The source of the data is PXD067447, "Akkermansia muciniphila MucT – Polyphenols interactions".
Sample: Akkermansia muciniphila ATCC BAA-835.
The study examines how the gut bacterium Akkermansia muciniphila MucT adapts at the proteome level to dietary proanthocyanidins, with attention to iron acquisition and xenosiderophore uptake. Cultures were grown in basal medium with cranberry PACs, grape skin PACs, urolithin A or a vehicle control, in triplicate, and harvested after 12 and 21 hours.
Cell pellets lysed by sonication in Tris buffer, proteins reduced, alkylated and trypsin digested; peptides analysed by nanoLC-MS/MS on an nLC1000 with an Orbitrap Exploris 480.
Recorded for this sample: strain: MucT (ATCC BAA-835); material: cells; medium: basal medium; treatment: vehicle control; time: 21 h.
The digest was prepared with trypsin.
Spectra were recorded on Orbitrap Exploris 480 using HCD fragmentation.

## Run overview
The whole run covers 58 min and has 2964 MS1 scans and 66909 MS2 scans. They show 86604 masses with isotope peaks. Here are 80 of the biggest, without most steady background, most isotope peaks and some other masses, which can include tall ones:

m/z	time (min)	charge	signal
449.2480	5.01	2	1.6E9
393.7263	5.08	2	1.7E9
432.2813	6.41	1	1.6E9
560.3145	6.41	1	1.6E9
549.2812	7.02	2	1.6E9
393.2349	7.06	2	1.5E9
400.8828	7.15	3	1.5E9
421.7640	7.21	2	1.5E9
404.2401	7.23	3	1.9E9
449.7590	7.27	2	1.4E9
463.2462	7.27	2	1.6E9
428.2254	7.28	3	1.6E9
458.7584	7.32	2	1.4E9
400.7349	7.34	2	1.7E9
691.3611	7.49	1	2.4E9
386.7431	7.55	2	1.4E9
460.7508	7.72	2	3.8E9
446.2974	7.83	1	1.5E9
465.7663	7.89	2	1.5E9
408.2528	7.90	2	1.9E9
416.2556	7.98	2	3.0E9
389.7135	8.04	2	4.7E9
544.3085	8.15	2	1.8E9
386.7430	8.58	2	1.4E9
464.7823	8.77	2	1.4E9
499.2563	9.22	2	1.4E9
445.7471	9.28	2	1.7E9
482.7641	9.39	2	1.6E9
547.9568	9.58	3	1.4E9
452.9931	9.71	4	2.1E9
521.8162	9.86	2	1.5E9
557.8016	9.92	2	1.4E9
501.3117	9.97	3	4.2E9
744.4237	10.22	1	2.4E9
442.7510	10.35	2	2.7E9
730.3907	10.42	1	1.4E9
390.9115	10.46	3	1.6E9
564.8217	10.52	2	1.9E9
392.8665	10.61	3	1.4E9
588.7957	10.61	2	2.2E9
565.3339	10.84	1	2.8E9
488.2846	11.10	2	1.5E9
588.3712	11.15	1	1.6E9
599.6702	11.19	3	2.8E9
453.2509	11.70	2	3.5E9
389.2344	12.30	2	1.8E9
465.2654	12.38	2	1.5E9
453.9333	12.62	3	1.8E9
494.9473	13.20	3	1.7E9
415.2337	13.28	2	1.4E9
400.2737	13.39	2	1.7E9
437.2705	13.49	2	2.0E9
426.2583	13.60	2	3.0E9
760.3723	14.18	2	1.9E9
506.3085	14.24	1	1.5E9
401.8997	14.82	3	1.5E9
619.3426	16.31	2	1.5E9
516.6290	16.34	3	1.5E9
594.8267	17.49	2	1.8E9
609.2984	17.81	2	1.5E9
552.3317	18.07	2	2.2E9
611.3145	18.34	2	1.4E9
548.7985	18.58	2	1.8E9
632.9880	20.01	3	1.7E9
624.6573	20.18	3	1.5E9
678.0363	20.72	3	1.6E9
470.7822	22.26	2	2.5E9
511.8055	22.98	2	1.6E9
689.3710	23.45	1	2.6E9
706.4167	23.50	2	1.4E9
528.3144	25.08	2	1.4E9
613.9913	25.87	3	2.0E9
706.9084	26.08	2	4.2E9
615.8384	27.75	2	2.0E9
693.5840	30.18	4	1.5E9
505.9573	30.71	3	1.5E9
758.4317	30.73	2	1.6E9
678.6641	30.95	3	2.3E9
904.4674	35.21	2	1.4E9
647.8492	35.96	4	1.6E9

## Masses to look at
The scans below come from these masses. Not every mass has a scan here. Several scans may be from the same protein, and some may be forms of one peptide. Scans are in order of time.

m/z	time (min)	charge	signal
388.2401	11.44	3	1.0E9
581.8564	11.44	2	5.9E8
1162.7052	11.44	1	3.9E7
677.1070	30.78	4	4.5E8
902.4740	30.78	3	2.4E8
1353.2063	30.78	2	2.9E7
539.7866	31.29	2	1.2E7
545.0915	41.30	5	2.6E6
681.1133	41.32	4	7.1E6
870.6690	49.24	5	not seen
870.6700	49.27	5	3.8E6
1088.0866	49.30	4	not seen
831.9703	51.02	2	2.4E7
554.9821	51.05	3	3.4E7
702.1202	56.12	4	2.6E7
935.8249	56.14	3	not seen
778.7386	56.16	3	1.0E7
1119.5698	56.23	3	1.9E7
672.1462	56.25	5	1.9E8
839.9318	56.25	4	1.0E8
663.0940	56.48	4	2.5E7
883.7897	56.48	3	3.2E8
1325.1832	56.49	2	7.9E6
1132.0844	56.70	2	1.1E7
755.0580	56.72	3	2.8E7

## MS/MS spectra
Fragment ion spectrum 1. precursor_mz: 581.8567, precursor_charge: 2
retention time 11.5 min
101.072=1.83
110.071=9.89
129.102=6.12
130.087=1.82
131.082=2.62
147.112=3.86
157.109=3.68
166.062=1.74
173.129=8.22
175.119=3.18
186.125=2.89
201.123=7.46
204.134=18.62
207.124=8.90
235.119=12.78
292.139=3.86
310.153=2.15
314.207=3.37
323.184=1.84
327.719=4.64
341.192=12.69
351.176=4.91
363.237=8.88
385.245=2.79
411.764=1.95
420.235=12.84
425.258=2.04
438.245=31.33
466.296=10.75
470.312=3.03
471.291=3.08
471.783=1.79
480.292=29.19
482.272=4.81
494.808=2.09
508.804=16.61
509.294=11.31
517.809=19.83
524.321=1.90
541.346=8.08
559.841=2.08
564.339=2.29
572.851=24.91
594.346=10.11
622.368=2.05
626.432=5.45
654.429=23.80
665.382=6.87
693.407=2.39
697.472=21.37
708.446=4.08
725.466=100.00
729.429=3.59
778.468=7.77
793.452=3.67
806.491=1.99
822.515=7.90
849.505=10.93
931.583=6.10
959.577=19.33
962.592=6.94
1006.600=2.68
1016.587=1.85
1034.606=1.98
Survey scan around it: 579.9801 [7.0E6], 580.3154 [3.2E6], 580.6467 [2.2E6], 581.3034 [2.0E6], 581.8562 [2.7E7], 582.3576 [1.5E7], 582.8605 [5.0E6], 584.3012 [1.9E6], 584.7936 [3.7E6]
Labelled peaks: 110.071: imm(H), 129.102: y1-H2O, 130.087: y1-NH3, 147.112: y1, 173.129: internal TV-CO, 186.125: y2-H2O, 201.123: internal TV, 204.134: y2, 207.124: internal PH-CO, 235.119: internal PH, 292.139: internal PHG, 314.207: internal TVI, 323.184: y3-H2O, 327.719: b6++, 341.192: y3, 363.237: b7++, 385.245: internal TVIA, 411.764: b8++, 420.235: y4-H2O, 438.245: y4, 470.312: b4, 471.291: b9-H2O++, 471.783: b9-NH3++, 480.292: b9++, 508.804: b10++, 524.321: b5-NH3, 541.346: b5, 572.851: p-H2O++, 622.368: y6, 626.432: a6, 654.429: b6, 693.407: y7, 697.472: a7, 708.446: b7-NH3, 725.466: b7, 806.491: y8, 822.515: b8, 931.583: a9, 959.577: b9, 1006.600: y10, 1016.587: b10
Candidate sequences:
#1 RTVIALAPHGK (prob. 99%)
Source protein: Transcriptional regulator, MarR family with acetyltransferase activity (Amuc_0834, B2UQD2)

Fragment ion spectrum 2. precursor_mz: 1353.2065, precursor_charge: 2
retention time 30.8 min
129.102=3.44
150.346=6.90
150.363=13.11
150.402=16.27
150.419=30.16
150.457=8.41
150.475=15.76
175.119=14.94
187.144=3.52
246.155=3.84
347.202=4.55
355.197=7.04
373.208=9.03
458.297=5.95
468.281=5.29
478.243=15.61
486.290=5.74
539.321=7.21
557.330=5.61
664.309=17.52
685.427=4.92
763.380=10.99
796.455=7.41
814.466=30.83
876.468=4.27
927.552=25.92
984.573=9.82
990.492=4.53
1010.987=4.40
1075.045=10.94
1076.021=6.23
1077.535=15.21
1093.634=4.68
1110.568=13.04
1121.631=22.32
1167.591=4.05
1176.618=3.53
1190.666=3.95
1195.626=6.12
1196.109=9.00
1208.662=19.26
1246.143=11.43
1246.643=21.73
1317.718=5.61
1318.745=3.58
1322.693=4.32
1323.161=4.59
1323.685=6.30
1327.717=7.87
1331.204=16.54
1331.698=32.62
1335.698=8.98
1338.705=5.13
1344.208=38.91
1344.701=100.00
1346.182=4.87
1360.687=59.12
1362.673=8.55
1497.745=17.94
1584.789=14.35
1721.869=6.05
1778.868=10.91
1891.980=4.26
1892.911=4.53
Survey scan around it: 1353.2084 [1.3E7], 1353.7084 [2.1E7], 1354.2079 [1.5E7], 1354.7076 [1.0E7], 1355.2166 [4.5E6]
Labelled peaks: 175.119: y1, 187.144: a2, 246.155: y2, 347.202: y3, 355.197: b4-H2O, 373.208: b4, 458.297: a5, 468.281: b5-H2O, 478.243: y4, 486.290: b5, 539.321: b6-H2O, 557.330: b6, 664.309: y6, 685.427: b7, 763.380: y7, 796.455: b8-H2O, 814.466: b8, 876.468: y8, 927.552: b9, 984.573: b10, 990.492: y9, 1010.987: y19++, 1075.045: y20++, 1077.535: y10, 1093.634: a11, 1110.568: y21++, 1121.631: b11, 1176.618: y11, 1190.666: b12-H2O, 1195.626: y23++, 1208.662: b12, 1246.143: y24++, 1246.643: y24++ isotope, 1327.717: b13-H2O, 1344.208: p-H2O++, 1344.701: p-NH3++, 1360.687: y13, 1497.745: y14, 1584.789: y15, 1721.869: y16, 1778.868: y17
Candidate sequences:
#1 TITGIAKEIGHSHPSVSNIVGEMTAR (prob. 99%)
Source protein: Transcriptional regulator, MarR family with acetyltransferase activity (Amuc_0834, B2UQD2)

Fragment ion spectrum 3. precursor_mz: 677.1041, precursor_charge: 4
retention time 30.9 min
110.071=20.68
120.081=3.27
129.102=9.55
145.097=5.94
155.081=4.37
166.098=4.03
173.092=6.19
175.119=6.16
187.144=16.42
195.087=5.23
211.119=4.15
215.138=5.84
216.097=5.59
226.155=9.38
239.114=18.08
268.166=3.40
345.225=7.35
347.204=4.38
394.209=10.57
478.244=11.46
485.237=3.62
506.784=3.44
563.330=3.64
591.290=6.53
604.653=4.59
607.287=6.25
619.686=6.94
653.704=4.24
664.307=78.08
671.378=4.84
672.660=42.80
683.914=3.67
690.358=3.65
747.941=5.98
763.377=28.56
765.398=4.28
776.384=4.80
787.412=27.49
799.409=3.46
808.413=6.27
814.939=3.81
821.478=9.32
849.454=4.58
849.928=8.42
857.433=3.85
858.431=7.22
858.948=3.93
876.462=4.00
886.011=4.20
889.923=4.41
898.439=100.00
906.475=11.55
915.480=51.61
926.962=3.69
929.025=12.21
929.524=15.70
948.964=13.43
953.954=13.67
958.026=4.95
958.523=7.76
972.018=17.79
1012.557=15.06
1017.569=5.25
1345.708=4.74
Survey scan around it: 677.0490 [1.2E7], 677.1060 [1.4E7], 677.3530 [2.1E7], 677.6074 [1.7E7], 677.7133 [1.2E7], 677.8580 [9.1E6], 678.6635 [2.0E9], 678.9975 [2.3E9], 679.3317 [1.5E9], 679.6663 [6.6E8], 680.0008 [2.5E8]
Same neutral mass as scan 2, in a different charge state and at about the same time. The peaks in common include scan 2's y1, y3, y4, y6, y7 and y8.
Labelled peaks: 110.071: imm(H), 175.119: y1, 187.144: a2, 195.087: internal GH, 215.138: b2, 347.204: y3, 478.244: y4, 485.237: internal PSVSN, 607.287: y5, 664.307: y6, 763.377: y7, 765.398: b15++, 814.939: b16++, 849.454: b17-H2O++, 876.462: y8, 889.923: y17++, 906.475: b18-H2O++, 915.480: b18++, 972.018: b19++, 1012.557: b20-H2O++, 1345.708: b13
Candidate sequences:
#1 TITGIAKEIGHSHPSVSNIVGEMTAR (prob. 90%)
Source protein: Transcriptional regulator, MarR family with acetyltransferase activity (Amuc_0834, B2UQD2)
Likely interfering peptide: ATSQFQIKLPKPVMDIGR/3 at m/z 677.05, with 173.092: b2, 345.225: y3, 591.290: y5, 690.358: y6, 787.412: y7, 1017.569: b9

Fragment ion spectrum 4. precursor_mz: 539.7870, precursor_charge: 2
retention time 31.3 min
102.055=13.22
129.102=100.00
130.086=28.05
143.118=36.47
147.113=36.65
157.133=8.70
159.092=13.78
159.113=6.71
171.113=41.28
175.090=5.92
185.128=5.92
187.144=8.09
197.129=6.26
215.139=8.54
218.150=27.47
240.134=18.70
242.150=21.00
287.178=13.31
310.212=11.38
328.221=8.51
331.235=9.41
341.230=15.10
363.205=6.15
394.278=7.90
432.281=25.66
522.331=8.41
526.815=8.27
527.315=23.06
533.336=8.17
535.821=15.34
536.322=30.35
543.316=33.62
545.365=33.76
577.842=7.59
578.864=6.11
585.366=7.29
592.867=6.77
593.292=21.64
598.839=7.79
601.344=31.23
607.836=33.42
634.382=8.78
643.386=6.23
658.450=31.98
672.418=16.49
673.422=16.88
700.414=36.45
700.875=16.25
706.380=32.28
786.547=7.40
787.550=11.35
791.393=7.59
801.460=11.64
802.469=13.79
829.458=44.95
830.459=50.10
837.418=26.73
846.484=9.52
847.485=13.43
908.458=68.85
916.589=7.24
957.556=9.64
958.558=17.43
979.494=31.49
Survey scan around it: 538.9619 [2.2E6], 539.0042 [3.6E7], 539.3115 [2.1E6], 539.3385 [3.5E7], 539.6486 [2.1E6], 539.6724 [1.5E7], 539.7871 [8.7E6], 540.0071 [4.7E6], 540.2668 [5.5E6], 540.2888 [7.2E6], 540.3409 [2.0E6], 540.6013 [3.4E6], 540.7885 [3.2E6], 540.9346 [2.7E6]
Labelled peaks: 102.055: imm(E), 129.102: y1-H2O, 130.086: y1-NH3, 143.118: a2, 147.113: y1, 171.113: b2, 242.150: b3, 363.205: y3, 593.292: y5, 706.380: y6, 837.418: y7, 908.458: y8, 979.494: y9
Candidate sequences:
#1 VAAMLTELCK (prob. 99%)
Source protein: Transcriptional regulator, MarR family with acetyltransferase activity (Amuc_0834, B2UQD2)
Likely interfering peptide: ALRPYVEKLITLAK/3 at m/z 539.00, with 185.128: b2, 218.150: y2, 331.235: y3, 341.230: b3, 432.281: y4, 545.365: y5, 601.344: b5, 658.450: y6, 700.414: b6, 786.547: y7, 829.458: b7, 957.556: b8

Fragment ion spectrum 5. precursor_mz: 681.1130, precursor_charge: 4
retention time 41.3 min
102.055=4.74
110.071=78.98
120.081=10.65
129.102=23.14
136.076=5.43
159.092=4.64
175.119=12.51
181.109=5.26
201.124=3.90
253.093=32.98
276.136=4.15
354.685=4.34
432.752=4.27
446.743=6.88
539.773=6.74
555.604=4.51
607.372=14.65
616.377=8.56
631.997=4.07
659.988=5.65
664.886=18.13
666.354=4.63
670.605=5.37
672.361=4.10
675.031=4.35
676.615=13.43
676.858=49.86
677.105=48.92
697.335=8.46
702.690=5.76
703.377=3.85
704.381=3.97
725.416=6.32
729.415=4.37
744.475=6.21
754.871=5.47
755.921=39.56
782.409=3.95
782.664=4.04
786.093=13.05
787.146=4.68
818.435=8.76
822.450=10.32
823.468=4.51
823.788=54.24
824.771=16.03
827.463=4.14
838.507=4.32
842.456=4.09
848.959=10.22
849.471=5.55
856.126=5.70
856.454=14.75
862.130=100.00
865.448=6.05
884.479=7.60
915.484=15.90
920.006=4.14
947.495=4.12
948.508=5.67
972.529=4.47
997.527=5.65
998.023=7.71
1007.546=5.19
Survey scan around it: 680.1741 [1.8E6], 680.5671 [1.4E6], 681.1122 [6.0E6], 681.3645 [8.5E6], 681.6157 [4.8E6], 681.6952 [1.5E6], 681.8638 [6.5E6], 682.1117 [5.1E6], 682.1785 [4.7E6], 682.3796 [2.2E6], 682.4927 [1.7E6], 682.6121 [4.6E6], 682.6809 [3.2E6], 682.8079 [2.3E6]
Labelled peaks: 102.055: imm(E), 110.071: imm(H), 159.092: imm(W), 175.119: y1, 201.124: internal SL, 253.093: b2, 354.685: b5++, 446.743: b7++, 539.773: b9++, 555.604: b13+++, 607.372: y10++, 616.377: y5, 659.988: b16+++, 664.886: y11++, 676.615: p-H2O++++, 676.858: p-NH3++++, 677.105: p-NH3++++ isotope, 697.335: b11++, 702.690: b17+++, 729.415: y12++, 744.475: y6, 786.093: y19+++, 822.450: y13++, 823.788: y20+++, 862.130: y21+++, 915.484: y15++, 1007.546: y17++
Candidate sequences:
#1 HDLWRAIGEWEDRLAEKSLLQR (prob. 99%)
Source protein: Transcriptional regulator, MarR family with acetyltransferase activity (Amuc_0834, B2UQD2)

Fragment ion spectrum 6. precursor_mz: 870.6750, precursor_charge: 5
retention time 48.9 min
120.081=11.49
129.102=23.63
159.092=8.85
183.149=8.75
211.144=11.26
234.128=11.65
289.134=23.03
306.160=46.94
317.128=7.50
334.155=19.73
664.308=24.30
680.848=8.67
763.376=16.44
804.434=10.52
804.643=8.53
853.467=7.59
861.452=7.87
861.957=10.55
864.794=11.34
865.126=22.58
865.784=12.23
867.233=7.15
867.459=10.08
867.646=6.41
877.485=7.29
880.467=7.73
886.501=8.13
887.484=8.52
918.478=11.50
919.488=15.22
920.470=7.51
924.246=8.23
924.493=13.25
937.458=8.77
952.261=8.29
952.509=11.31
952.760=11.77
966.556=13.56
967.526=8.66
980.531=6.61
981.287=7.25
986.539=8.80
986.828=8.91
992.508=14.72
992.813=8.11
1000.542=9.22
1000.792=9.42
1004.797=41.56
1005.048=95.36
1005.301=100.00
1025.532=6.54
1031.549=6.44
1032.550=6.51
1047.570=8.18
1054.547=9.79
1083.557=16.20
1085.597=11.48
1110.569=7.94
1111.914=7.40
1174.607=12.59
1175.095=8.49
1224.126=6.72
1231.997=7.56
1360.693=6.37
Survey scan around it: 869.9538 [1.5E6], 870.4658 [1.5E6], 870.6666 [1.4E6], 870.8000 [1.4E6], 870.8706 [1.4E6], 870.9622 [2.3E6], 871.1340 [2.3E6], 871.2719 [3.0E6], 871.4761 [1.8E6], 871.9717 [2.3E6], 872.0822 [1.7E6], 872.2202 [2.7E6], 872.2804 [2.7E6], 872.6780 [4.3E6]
Against scan 2, the neutral mass is about 1643.94 Da heavier. The peaks in common include that scan's y6, y7, y13 and y21++.
Labelled peaks: 120.081: imm(F), 159.092: imm(W), 306.160: a2, 334.155: b2, 664.308: y6, 680.848: y13++, 763.376: y7, 804.434: b6, 937.458: y18-H2O++, 1000.542: b18-NH3++, 1110.569: y21++, 1111.914: y32+++, 1360.693: y13
Candidate sequences:
#1 WFPLLFVLADGKEKTITGIAKEIGHSHPSVSNIVGEMTAR (prob. 60%)
Source protein: Transcriptional regulator, MarR family with acetyltransferase activity (Amuc_0834, B2UQD2), if the peptide is right

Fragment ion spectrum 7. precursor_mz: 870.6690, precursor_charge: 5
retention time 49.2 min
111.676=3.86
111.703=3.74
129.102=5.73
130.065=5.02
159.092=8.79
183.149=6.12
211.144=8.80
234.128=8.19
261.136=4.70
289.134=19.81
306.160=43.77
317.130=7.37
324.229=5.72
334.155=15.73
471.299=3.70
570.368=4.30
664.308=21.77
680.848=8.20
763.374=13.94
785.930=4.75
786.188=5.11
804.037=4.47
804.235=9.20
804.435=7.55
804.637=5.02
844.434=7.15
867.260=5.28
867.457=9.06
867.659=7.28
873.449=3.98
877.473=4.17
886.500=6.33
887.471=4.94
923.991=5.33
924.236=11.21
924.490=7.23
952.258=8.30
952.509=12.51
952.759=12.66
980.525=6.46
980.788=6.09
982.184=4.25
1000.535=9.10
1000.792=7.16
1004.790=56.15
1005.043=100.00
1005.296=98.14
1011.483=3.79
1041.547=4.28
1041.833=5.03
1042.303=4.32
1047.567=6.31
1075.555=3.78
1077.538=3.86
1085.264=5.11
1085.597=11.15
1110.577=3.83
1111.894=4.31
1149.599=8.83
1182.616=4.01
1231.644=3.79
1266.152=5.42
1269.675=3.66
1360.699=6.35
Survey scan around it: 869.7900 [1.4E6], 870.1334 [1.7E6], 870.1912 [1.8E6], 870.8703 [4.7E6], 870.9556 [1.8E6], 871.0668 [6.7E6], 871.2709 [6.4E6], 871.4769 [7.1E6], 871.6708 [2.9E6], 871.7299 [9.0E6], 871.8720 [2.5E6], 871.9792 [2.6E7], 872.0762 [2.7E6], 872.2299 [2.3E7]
Relative to scan 2, the neutral mass is about 1643.91 Da heavier. Shared peaks include that scan's y6, y7, y10, y13 and y21++.
Labelled peaks: 159.092: imm(W), 306.160: a2, 324.229: internal PLL, 334.155: b2, 471.299: internal FPLL, 664.308: y6, 680.848: y13++, 763.374: y7, 804.037: y38^5, 804.235: y38^5 isotope, 804.435: b6, 867.260: p-NH3^5, 867.457: p-NH3^5 isotope, 867.659: p-NH3^5 2nd isotope, 1000.535: b18-NH3++, 1077.538: y10, 1110.577: y21++, 1111.894: y32+++, 1149.599: y33+++, 1182.616: y34+++, 1231.644: y35+++, 1360.699: y13
Candidate sequences:
#1 WFPLLFVLADGKEKTITGIAKEIGHSHPSVSNIVGEMTAR (prob. 90%)
Source protein: Transcriptional regulator, MarR family with acetyltransferase activity (Amuc_0834, B2UQD2)

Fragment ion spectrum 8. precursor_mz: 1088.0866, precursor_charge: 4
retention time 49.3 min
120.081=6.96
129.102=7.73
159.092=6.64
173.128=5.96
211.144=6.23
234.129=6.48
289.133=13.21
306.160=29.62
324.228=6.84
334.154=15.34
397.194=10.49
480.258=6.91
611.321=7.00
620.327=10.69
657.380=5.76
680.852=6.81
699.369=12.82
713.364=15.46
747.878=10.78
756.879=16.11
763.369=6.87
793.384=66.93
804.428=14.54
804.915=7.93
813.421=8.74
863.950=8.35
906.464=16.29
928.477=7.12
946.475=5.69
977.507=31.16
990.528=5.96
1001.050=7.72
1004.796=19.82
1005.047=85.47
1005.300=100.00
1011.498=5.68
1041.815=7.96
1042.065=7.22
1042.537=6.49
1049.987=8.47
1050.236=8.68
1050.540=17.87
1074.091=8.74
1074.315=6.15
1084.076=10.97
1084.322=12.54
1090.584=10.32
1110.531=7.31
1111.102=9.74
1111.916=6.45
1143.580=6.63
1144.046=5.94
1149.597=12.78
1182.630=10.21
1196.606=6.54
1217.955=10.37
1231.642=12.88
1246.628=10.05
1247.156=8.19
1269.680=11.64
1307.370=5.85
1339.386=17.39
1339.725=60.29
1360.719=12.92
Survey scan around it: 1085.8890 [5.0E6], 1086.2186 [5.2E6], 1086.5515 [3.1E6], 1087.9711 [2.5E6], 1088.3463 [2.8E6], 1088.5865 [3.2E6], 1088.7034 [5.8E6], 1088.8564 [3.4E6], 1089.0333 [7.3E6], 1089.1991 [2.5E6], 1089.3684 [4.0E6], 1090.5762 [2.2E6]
Same neutral mass as scan 7, at another charge and at about the same time. Shared peaks include that scan's b2, b6, y7, y13++, y32+++, y33+++, y34+++ and y35+++.
Labelled peaks: 120.081: imm(F), 159.092: imm(W), 306.160: a2, 334.154: b2, 657.380: b5, 680.852: y13++, 763.369: y7, 804.428: b6, 946.475: y18++, 1004.796: y38++++, 1005.047: y38++++ isotope, 1005.300: y38++++ 2nd isotope, 1111.916: y32+++, 1149.597: y33+++, 1182.630: y34+++, 1231.642: y35+++, 1246.628: y12-NH3, 1339.386: y38+++, 1339.725: y38+++ isotope
Candidate sequences:
#1 WFPLLFVLADGKEKTITGIAKEIGHSHPSVSNIVGEMTAR (prob. 60%)
Source protein: Transcriptional regulator, MarR family with acetyltransferase activity (Amuc_0834, B2UQD2), if the peptide is right

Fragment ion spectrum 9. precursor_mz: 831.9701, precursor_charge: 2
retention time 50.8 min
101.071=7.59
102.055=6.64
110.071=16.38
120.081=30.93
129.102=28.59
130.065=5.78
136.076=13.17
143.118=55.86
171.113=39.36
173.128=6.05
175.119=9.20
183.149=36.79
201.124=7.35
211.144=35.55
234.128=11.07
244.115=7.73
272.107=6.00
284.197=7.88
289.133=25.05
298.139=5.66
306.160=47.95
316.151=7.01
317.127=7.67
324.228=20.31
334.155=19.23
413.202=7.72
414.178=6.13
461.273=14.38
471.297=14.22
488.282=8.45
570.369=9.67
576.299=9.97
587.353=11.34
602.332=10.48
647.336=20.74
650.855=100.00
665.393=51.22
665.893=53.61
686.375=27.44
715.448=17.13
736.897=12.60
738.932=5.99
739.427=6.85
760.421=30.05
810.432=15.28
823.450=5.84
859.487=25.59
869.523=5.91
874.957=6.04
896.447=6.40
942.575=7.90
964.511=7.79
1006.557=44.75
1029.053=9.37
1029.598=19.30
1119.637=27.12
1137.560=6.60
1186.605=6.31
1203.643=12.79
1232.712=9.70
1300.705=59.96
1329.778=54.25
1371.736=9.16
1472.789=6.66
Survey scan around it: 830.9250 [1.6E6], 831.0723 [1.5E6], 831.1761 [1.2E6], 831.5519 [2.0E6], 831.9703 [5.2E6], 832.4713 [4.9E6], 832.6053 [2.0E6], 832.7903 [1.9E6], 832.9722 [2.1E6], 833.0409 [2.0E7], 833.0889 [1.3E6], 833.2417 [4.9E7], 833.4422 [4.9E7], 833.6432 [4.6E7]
Labelled peaks: 102.055: imm(E), 120.081: imm(F), 129.102: y1-H2O, 284.197: internal VLA, 306.160: a2, 324.228: internal PLL, 334.155: b2, 413.202: b3-H2O, 461.273: y4, 471.297: internal FPLL, 570.369: internal PLLFV, 576.299: y5, 647.336: y6, 665.393: y12++, 665.893: y12++ isotope, 738.932: y13++, 739.427: y13++ isotope, 760.421: y7, 823.450: p-NH3++, 859.487: y8, 1006.557: y9, 1119.637: y10, 1329.778: y12
Candidate sequences:
#1 WFPLLFVLADGKEK (prob. 99%)
Source protein: Transcriptional regulator, MarR family with acetyltransferase activity (Amuc_0834, B2UQD2)

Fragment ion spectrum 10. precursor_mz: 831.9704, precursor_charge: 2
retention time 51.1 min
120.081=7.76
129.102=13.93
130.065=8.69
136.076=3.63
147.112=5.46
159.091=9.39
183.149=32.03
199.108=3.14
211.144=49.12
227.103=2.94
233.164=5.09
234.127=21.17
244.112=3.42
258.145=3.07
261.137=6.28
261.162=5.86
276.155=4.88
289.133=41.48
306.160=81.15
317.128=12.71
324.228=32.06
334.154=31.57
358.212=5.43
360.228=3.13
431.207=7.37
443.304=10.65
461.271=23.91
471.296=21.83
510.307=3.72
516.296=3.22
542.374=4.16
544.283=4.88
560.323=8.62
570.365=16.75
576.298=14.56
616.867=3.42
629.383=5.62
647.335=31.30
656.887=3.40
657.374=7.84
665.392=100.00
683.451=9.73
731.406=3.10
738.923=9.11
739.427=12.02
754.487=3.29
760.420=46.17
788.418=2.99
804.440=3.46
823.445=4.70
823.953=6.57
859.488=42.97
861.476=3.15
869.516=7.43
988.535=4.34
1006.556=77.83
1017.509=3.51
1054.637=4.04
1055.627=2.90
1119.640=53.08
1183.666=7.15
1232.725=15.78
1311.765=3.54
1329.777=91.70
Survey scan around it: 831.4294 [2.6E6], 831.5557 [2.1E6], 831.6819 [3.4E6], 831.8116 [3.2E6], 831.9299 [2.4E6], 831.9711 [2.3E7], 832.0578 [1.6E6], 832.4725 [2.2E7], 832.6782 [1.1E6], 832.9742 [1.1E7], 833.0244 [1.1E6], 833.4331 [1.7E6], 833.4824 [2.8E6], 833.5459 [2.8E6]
The same precursor as scan 9 and at about the same time. Shared peaks include that scan's y6, y7, y8, y9, y10, y12, y12++ and y13++.
Labelled peaks: 120.081: imm(F), 129.102: y1-H2O, 147.112: y1, 159.091: imm(W), 183.149: internal PL-CO, 211.144: internal PL, 233.164: internal LF-CO, 258.145: y2-H2O, 261.162: internal LF, 276.155: y2, 306.160: a2, 324.228: internal PLL, 334.154: b2, 358.212: internal FPL, 360.228: internal LFV, 431.207: b3, 461.271: y4, 471.296: internal FPLL, 560.323: y10++, 570.365: internal PLLFV, 576.298: y5, 616.867: y11++, 629.383: a5, 647.335: y6, 657.374: b5, 665.392: y12++, 683.451: internal PLLFVL, 738.923: y13++, 739.427: y13++ isotope, 760.420: y7, 804.440: b6, 823.445: p-NH3++, 823.953: p-NH3++ isotope, 859.488: y8, 1006.556: y9, 1119.640: y10, 1232.725: y11, 1311.765: y12-H2O, 1329.777: y12
Candidate sequences:
#1 WFPLLFVLADGKEK (prob. 99%)
Source protein: Transcriptional regulator, MarR family with acetyltransferase activity (Amuc_0834, B2UQD2)

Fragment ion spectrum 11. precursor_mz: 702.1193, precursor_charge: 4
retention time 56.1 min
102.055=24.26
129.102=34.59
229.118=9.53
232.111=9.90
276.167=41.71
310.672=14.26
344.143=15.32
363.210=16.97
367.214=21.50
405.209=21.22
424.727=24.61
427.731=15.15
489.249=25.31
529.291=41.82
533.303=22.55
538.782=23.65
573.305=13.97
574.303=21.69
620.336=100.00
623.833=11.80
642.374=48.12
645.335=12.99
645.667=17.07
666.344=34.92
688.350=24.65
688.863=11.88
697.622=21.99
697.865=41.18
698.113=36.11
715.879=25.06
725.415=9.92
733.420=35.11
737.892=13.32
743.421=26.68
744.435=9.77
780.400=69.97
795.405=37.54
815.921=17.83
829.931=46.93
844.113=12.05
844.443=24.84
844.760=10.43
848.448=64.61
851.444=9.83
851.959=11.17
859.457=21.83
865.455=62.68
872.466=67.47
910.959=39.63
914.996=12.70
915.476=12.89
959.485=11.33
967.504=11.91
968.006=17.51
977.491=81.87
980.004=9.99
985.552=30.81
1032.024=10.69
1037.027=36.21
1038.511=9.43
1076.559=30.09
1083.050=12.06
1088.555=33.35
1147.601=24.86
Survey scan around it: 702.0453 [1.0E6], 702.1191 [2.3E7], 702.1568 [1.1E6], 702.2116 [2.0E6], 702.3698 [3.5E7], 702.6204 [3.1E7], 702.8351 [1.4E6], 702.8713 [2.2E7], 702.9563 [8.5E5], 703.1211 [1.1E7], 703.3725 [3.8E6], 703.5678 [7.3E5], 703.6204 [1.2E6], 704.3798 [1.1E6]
Labelled peaks: 102.055: imm(E), 229.118: internal VE, 232.111: internal CK, 276.167: y2, 310.672: y5++, 344.143: internal DVE, 363.210: b7-H2O++, 367.214: y6++, 405.209: y3, 424.727: y7++, 427.731: b8-H2O++, 489.249: y8++, 529.291: b5, 533.303: y4, 538.782: y9++, 573.305: y15+++, 574.303: y10++, 620.336: y5, 623.833: y11++, 642.374: b6, 645.335: y17+++, 645.667: y17+++ isotope, 666.344: b12++, 688.350: y12++, 697.622: p-H2O++++, 697.865: p-NH3++++, 698.113: p-NH3++++ isotope, 715.879: b13++, 725.415: b7-H2O, 733.420: y6, 737.892: y13++, 743.421: b7, 780.400: b14++, 795.405: y14++, 829.931: b15++, 848.448: y7, 859.457: y15++, 865.455: b16++, 872.466: b8, 910.959: y16++, 914.996: b17++, 959.485: y8-H2O, 967.504: y17++, 968.006: y17++ isotope, 977.491: y8, 985.552: b9, 1032.024: y18++, 1037.027: b19++, 1076.559: y9, 1088.555: b10, 1147.601: y10
Candidate sequences:
#1 RVAAMLTELCKDVEVAVEDISKETR (prob. 99%)
Source protein: Transcriptional regulator, MarR family with acetyltransferase activity (Amuc_0834, B2UQD2)

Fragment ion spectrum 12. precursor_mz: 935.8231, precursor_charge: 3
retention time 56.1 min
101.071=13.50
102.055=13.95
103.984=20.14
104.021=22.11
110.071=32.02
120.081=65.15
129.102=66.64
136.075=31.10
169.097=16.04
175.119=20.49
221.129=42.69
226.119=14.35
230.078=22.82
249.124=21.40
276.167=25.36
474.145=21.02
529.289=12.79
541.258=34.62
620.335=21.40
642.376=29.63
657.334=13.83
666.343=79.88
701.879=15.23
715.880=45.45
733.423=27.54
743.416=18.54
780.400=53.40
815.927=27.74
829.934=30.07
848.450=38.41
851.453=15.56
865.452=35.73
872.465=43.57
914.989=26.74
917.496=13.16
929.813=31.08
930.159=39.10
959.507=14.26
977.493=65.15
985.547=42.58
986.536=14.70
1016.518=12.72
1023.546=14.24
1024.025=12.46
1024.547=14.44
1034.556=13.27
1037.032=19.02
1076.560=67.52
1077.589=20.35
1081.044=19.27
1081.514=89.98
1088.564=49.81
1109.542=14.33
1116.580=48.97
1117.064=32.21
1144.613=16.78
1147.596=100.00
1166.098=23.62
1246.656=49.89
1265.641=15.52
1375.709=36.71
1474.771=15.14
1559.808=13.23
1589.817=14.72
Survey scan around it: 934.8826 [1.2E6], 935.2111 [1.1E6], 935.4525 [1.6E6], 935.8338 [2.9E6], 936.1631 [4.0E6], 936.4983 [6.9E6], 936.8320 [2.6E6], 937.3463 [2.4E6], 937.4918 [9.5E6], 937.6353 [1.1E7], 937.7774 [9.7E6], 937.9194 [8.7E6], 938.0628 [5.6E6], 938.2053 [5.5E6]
Same neutral mass as scan 11, at another charge and at about the same time. Shared peaks include scan 11's b19++, y2, y5, y6, y7, y8, y9 and y10.
Labelled peaks: 102.055: imm(E), 120.081: b2-NH3++, 175.119: y1, 276.167: y2, 529.289: b5, 620.335: y5, 642.376: b6, 657.334: b12-H2O++, 666.343: b12++, 715.880: b13++, 733.423: y6, 743.416: b7, 780.400: b14++, 829.934: b15++, 848.450: y7, 865.452: b16++, 872.465: b8, 914.989: b17++, 929.813: p-H2O+++, 930.159: p-NH3+++, 977.493: y8, 985.547: b9, 1037.032: b19++, 1076.560: y9, 1088.564: b10, 1147.596: y10, 1246.656: y11, 1265.641: b23++, 1375.709: y12, 1474.771: y13, 1559.808: b14, 1589.817: y14
Candidate sequences:
#1 RVAAMLTELCKDVEVAVEDISKETR (prob. 99%)
Source protein: Transcriptional regulator, MarR family with acetyltransferase activity (Amuc_0834, B2UQD2)

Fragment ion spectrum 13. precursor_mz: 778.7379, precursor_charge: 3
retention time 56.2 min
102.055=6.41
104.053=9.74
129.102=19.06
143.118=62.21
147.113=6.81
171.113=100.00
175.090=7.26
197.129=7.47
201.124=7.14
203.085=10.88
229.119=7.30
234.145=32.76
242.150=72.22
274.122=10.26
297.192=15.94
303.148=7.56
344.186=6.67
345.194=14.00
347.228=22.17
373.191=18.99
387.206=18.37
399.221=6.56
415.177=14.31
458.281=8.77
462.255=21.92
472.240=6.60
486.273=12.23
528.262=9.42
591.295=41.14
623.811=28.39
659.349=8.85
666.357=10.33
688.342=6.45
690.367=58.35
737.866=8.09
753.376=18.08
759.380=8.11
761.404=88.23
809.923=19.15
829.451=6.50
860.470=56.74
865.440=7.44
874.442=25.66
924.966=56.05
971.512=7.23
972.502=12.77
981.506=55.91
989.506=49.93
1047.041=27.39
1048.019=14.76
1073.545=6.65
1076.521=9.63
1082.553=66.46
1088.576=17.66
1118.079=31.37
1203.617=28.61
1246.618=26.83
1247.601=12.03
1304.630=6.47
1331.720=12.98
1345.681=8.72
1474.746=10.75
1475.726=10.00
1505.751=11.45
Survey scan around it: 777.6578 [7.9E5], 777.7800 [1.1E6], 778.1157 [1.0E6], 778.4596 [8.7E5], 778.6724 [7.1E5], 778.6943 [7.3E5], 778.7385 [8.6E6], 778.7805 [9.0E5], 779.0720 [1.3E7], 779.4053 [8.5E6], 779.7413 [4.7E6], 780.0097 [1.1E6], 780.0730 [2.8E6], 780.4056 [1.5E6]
Compared with scan 4, the neutral mass is about 1255.63 Da heavier. Shared peaks include scan 4's b2, b3 and y1.
Labelled peaks: 102.055: imm(E), 104.053: imm(M), 129.102: y1-H2O, 143.118: a2, 147.113: y1, 171.113: b2, 175.090: internal AM-CO, 201.124: internal IS, 203.085: internal AM, 229.119: internal VE, 234.145: y2, 242.150: b3, 274.122: internal AAM, 303.148: internal C[Propionamide]K, 345.194: a4, 347.228: y3, 373.191: b4, 387.206: internal AAML, 399.221: internal VEVA, 458.281: a5, 462.255: y4, 472.240: internal KDVE, 486.273: b5, 591.295: y5, 623.811: b11++, 666.357: y12++, 690.367: y6, 737.866: b13++, 753.376: y13++, 761.404: y7, 809.923: y14++, 829.451: b8, 860.470: y8, 865.440: y15-H2O++, 874.442: y15++, 924.966: y16++, 971.512: y9-H2O, 972.502: y9-NH3, 981.506: y17++, 989.506: y9, 1047.041: y18++, 1073.545: y19-H2O++, 1082.553: y19++, 1088.576: y10, 1118.079: y20++, 1203.617: y11, 1246.618: b11, 1331.720: y12, 1345.681: b12, 1474.746: b13, 1505.751: y13
Candidate sequences:
#1 VAAMLTELC[Propionamide]KDVEVAVEDISK (prob. 90%)
Source protein: Transcriptional regulator, MarR family with acetyltransferase activity (Amuc_0834, B2UQD2)

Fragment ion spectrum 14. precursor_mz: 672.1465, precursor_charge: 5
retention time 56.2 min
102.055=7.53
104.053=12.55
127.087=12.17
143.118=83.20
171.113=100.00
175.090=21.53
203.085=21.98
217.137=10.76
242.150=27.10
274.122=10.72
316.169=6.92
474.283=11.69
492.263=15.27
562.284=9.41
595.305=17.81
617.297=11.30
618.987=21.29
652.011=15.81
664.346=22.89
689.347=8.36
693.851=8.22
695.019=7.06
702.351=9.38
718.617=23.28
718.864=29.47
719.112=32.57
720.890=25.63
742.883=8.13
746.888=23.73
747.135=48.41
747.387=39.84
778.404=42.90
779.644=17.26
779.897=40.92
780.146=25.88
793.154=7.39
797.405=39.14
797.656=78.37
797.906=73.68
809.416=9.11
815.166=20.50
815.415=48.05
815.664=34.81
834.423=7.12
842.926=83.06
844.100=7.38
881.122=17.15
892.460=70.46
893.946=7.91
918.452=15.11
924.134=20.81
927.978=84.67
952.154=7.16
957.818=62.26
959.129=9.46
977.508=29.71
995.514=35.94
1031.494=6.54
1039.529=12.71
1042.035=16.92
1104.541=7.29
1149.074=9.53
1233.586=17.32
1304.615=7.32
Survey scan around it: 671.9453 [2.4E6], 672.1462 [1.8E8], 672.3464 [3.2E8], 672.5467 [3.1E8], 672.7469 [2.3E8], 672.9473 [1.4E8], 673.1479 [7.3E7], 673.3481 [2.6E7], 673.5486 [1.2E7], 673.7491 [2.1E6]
Labelled peaks: 102.055: imm(E), 104.053: imm(M), 143.118: a2, 171.113: b2, 175.090: internal AM-CO, 203.085: internal AM, 242.150: b3, 274.122: internal AAM, 316.169: internal AML, 474.283: y3, 492.263: y7++, 562.284: y13+++, 595.305: y14+++, 618.987: y15+++, 652.011: y16+++, 664.346: y10++, 695.019: y17+++, 702.351: b13++, 720.890: y11++, 742.883: b14-H2O++, 778.404: y12++, 842.926: y13++, 881.122: y22+++, 892.460: y14++, 924.134: y23+++, 927.978: y15++, 957.818: y24+++, 977.508: y16++, 995.514: y25+++, 1042.035: y17++, 1149.074: y19++
Candidate sequences:
#1 VAAMLTELCKDVEVAVEDISKETRHDLWR (prob. 99%)
Source protein: Transcriptional regulator, MarR family with acetyltransferase activity (Amuc_0834, B2UQD2)

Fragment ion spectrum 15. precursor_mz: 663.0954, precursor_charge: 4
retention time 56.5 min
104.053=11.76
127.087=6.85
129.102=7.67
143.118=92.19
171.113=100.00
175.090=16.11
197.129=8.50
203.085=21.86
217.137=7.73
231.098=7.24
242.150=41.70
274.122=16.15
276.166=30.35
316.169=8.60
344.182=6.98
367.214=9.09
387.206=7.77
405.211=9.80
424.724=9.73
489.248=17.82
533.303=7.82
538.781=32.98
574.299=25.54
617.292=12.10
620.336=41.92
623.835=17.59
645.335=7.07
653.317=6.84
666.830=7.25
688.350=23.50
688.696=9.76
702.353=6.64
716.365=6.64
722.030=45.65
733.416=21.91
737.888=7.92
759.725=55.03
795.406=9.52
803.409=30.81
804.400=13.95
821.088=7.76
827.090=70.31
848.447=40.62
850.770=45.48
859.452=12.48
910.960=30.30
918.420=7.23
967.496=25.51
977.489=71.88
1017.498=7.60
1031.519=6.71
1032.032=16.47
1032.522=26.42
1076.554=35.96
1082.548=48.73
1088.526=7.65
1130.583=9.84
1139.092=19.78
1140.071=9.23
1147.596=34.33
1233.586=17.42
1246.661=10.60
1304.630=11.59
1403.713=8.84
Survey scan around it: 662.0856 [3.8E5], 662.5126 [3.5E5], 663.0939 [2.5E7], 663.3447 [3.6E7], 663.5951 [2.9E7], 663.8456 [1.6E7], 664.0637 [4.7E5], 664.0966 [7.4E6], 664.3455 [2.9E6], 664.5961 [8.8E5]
Relative to scan 12, the neutral mass is about 156.09 Da lighter. Recurring here: that scan's y2, y5, y6, y7, y8, y9, y10 and y11. Shifted by that mass, divided by the ion's charge: that scan's b8 to 716.365 (b7 here), b14++ to 702.353 (b13++ here).
Labelled peaks: 104.053: imm(M), 143.118: a2, 171.113: b2, 175.090: internal AM-CO, 203.085: internal AM, 231.098: internal TE, 242.150: b3, 274.122: internal AAM, 276.166: y2, 316.169: internal AML, 344.182: internal LTE, 367.214: y6++, 387.206: internal AAML, 405.211: y3, 424.724: y7++, 489.248: y8++, 533.303: y4, 538.781: y9++, 574.299: y10++, 620.336: y5, 623.835: y11++, 645.335: y17+++, 688.350: y12++, 702.353: b13++, 716.365: b7, 722.030: y19+++, 733.416: y6, 737.888: y13++, 759.725: y20+++, 795.406: y14++, 803.409: y21+++, 827.090: y22+++, 848.447: y7, 850.770: y23+++, 859.452: y15++, 910.960: y16++, 967.496: y17++, 977.489: y8, 1032.032: y18++, 1076.554: y9, 1082.548: y19++, 1130.583: y10-NH3, 1139.092: y20++, 1147.596: y10, 1246.661: y11
Candidate sequences:
#1 VAAMLTELCKDVEVAVEDISKETR (prob. 99%)
Source protein: Transcriptional regulator, MarR family with acetyltransferase activity (Amuc_0834, B2UQD2)

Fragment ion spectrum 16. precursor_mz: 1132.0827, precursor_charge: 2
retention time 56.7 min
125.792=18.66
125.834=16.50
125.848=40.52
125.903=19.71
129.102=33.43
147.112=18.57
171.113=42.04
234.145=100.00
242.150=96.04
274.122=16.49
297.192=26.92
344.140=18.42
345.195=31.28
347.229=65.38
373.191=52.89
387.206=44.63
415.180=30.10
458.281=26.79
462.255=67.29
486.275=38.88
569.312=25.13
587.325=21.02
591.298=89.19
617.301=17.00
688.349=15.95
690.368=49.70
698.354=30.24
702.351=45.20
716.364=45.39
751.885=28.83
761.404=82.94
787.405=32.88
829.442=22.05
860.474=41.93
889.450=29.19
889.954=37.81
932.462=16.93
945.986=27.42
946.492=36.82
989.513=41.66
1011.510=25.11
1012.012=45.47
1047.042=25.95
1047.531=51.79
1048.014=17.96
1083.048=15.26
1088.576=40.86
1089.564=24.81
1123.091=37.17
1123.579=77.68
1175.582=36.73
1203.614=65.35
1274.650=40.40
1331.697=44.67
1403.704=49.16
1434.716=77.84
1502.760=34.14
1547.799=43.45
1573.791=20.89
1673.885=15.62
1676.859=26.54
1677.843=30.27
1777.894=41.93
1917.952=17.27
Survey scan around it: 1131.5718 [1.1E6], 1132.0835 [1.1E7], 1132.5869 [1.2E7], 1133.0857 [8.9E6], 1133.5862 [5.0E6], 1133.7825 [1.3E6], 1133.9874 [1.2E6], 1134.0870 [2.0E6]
Compared with scan 13, the neutral mass is about 71.04 Da lighter. Shared peaks include scan 13's y5, y6, y7, y8, y9, y10, y11 and y12. Moved by the same mass, divided by the ion's charge: scan 13's b11 to 1175.582, b12 to 1274.650, b13 to 1403.704, b13++ to 702.351, y13 to 1434.716.
Labelled peaks: 129.102: y1-H2O, 147.112: y1, 171.113: b2, 234.145: y2, 242.150: b3, 274.122: internal AAM, 345.195: a4, 347.229: y3, 373.191: b4, 387.206: internal AAML, 415.180: internal AVED, 458.281: a5, 462.255: y4, 486.275: b5, 569.312: b6-H2O, 587.325: b6, 591.298: y5, 690.368: y6, 698.354: b7-H2O, 702.351: b13++, 716.364: b7, 751.885: b14++, 761.404: y7, 787.405: b15++, 829.442: b8, 860.474: y8, 889.450: y16++, 889.954: y16++ isotope, 932.462: b9, 945.986: y17++, 946.492: y17++ isotope, 989.513: y9, 1011.510: y18++, 1012.012: y18++ isotope, 1047.042: y19++, 1088.576: y10, 1123.579: p-NH3++, 1175.582: b11, 1203.614: y11, 1274.650: b12, 1331.697: y12, 1403.704: b13, 1434.716: y13, 1502.760: b14, 1547.799: y14, 1573.791: b15, 1676.859: y15, 1777.894: y16
Candidate sequences:
#1 VAAMLTELCKDVEVAVEDISK (prob. 99%)
Source protein: Transcriptional regulator, MarR family with acetyltransferase activity (Amuc_0834, B2UQD2)

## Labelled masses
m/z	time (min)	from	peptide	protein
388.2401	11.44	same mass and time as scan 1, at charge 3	RTVIALAPHGK	Transcriptional regulator, MarR family with acetyltransferase activity (B2UQD2)
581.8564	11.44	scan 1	RTVIALAPHGK	Transcriptional regulator, MarR family with acetyltransferase activity (B2UQD2)
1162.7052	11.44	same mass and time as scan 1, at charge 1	RTVIALAPHGK	Transcriptional regulator, MarR family with acetyltransferase activity (B2UQD2)
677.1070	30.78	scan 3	TITGIAKEIGHSHPSVSNIVGEMTAR	Transcriptional regulator, MarR family with acetyltransferase activity (B2UQD2)
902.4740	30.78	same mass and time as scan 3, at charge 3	TITGIAKEIGHSHPSVSNIVGEMTAR	Transcriptional regulator, MarR family with acetyltransferase activity (B2UQD2)
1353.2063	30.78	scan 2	TITGIAKEIGHSHPSVSNIVGEMTAR	Transcriptional regulator, MarR family with acetyltransferase activity (B2UQD2)
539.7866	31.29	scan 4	VAAMLTELCK	Transcriptional regulator, MarR family with acetyltransferase activity (B2UQD2)
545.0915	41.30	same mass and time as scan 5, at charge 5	HDLWRAIGEWEDRLAEKSLLQR	Transcriptional regulator, MarR family with acetyltransferase activity (B2UQD2)
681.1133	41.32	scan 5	HDLWRAIGEWEDRLAEKSLLQR	Transcriptional regulator, MarR family with acetyltransferase activity (B2UQD2)
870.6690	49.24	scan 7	WFPLLFVLADGKEKTITGIAKEIGHSHPSVSNIVGEMTAR	Transcriptional regulator, MarR family with acetyltransferase activity (B2UQD2)
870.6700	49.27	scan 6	WFPLLFVLADGKEKTITGIAKEIGHSHPSVSNIVGEMTAR (uncertain)	Transcriptional regulator, MarR family with acetyltransferase activity (B2UQD2), if the peptide is right
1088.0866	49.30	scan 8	WFPLLFVLADGKEKTITGIAKEIGHSHPSVSNIVGEMTAR (uncertain)	Transcriptional regulator, MarR family with acetyltransferase activity (B2UQD2), if the peptide is right
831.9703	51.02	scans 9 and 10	WFPLLFVLADGKEK	Transcriptional regulator, MarR family with acetyltransferase activity (B2UQD2)
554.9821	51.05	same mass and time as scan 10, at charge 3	WFPLLFVLADGKEK	Transcriptional regulator, MarR family with acetyltransferase activity (B2UQD2)
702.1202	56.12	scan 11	RVAAMLTELCKDVEVAVEDISKETR	Transcriptional regulator, MarR family with acetyltransferase activity (B2UQD2)
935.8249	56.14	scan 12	RVAAMLTELCKDVEVAVEDISKETR	Transcriptional regulator, MarR family with acetyltransferase activity (B2UQD2)
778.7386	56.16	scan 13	VAAMLTELC[Propionamide]KDVEVAVEDISK	Transcriptional regulator, MarR family with acetyltransferase activity (B2UQD2)
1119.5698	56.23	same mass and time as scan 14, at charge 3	VAAMLTELCKDVEVAVEDISKETRHDLWR	Transcriptional regulator, MarR family with acetyltransferase activity (B2UQD2)
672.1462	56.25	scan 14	VAAMLTELCKDVEVAVEDISKETRHDLWR	Transcriptional regulator, MarR family with acetyltransferase activity (B2UQD2)
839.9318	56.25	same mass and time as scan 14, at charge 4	VAAMLTELCKDVEVAVEDISKETRHDLWR	Transcriptional regulator, MarR family with acetyltransferase activity (B2UQD2)
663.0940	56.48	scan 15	VAAMLTELCKDVEVAVEDISKETR	Transcriptional regulator, MarR family with acetyltransferase activity (B2UQD2)
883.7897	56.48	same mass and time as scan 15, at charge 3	VAAMLTELCKDVEVAVEDISKETR	Transcriptional regulator, MarR family with acetyltransferase activity (B2UQD2)
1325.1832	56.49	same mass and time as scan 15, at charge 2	VAAMLTELCKDVEVAVEDISKETR	Transcriptional regulator, MarR family with acetyltransferase activity (B2UQD2)
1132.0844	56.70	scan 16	VAAMLTELCKDVEVAVEDISK	Transcriptional regulator, MarR family with acetyltransferase activity (B2UQD2)
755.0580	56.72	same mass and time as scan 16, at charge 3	VAAMLTELCKDVEVAVEDISK	Transcriptional regulator, MarR family with acetyltransferase activity (B2UQD2)

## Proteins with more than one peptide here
- Scans 1, 2, 3, 4, 5, 7, 9, 10, 11, 12, 13, 14, 15 and 16: 10 peptides of Transcriptional regulator, MarR family with acetyltransferase activity (Amuc_0834, B2UQD2). These scans cover residues 42-81 and 95-152 of its 318 residues. Scans 6 and 8 may belong here too.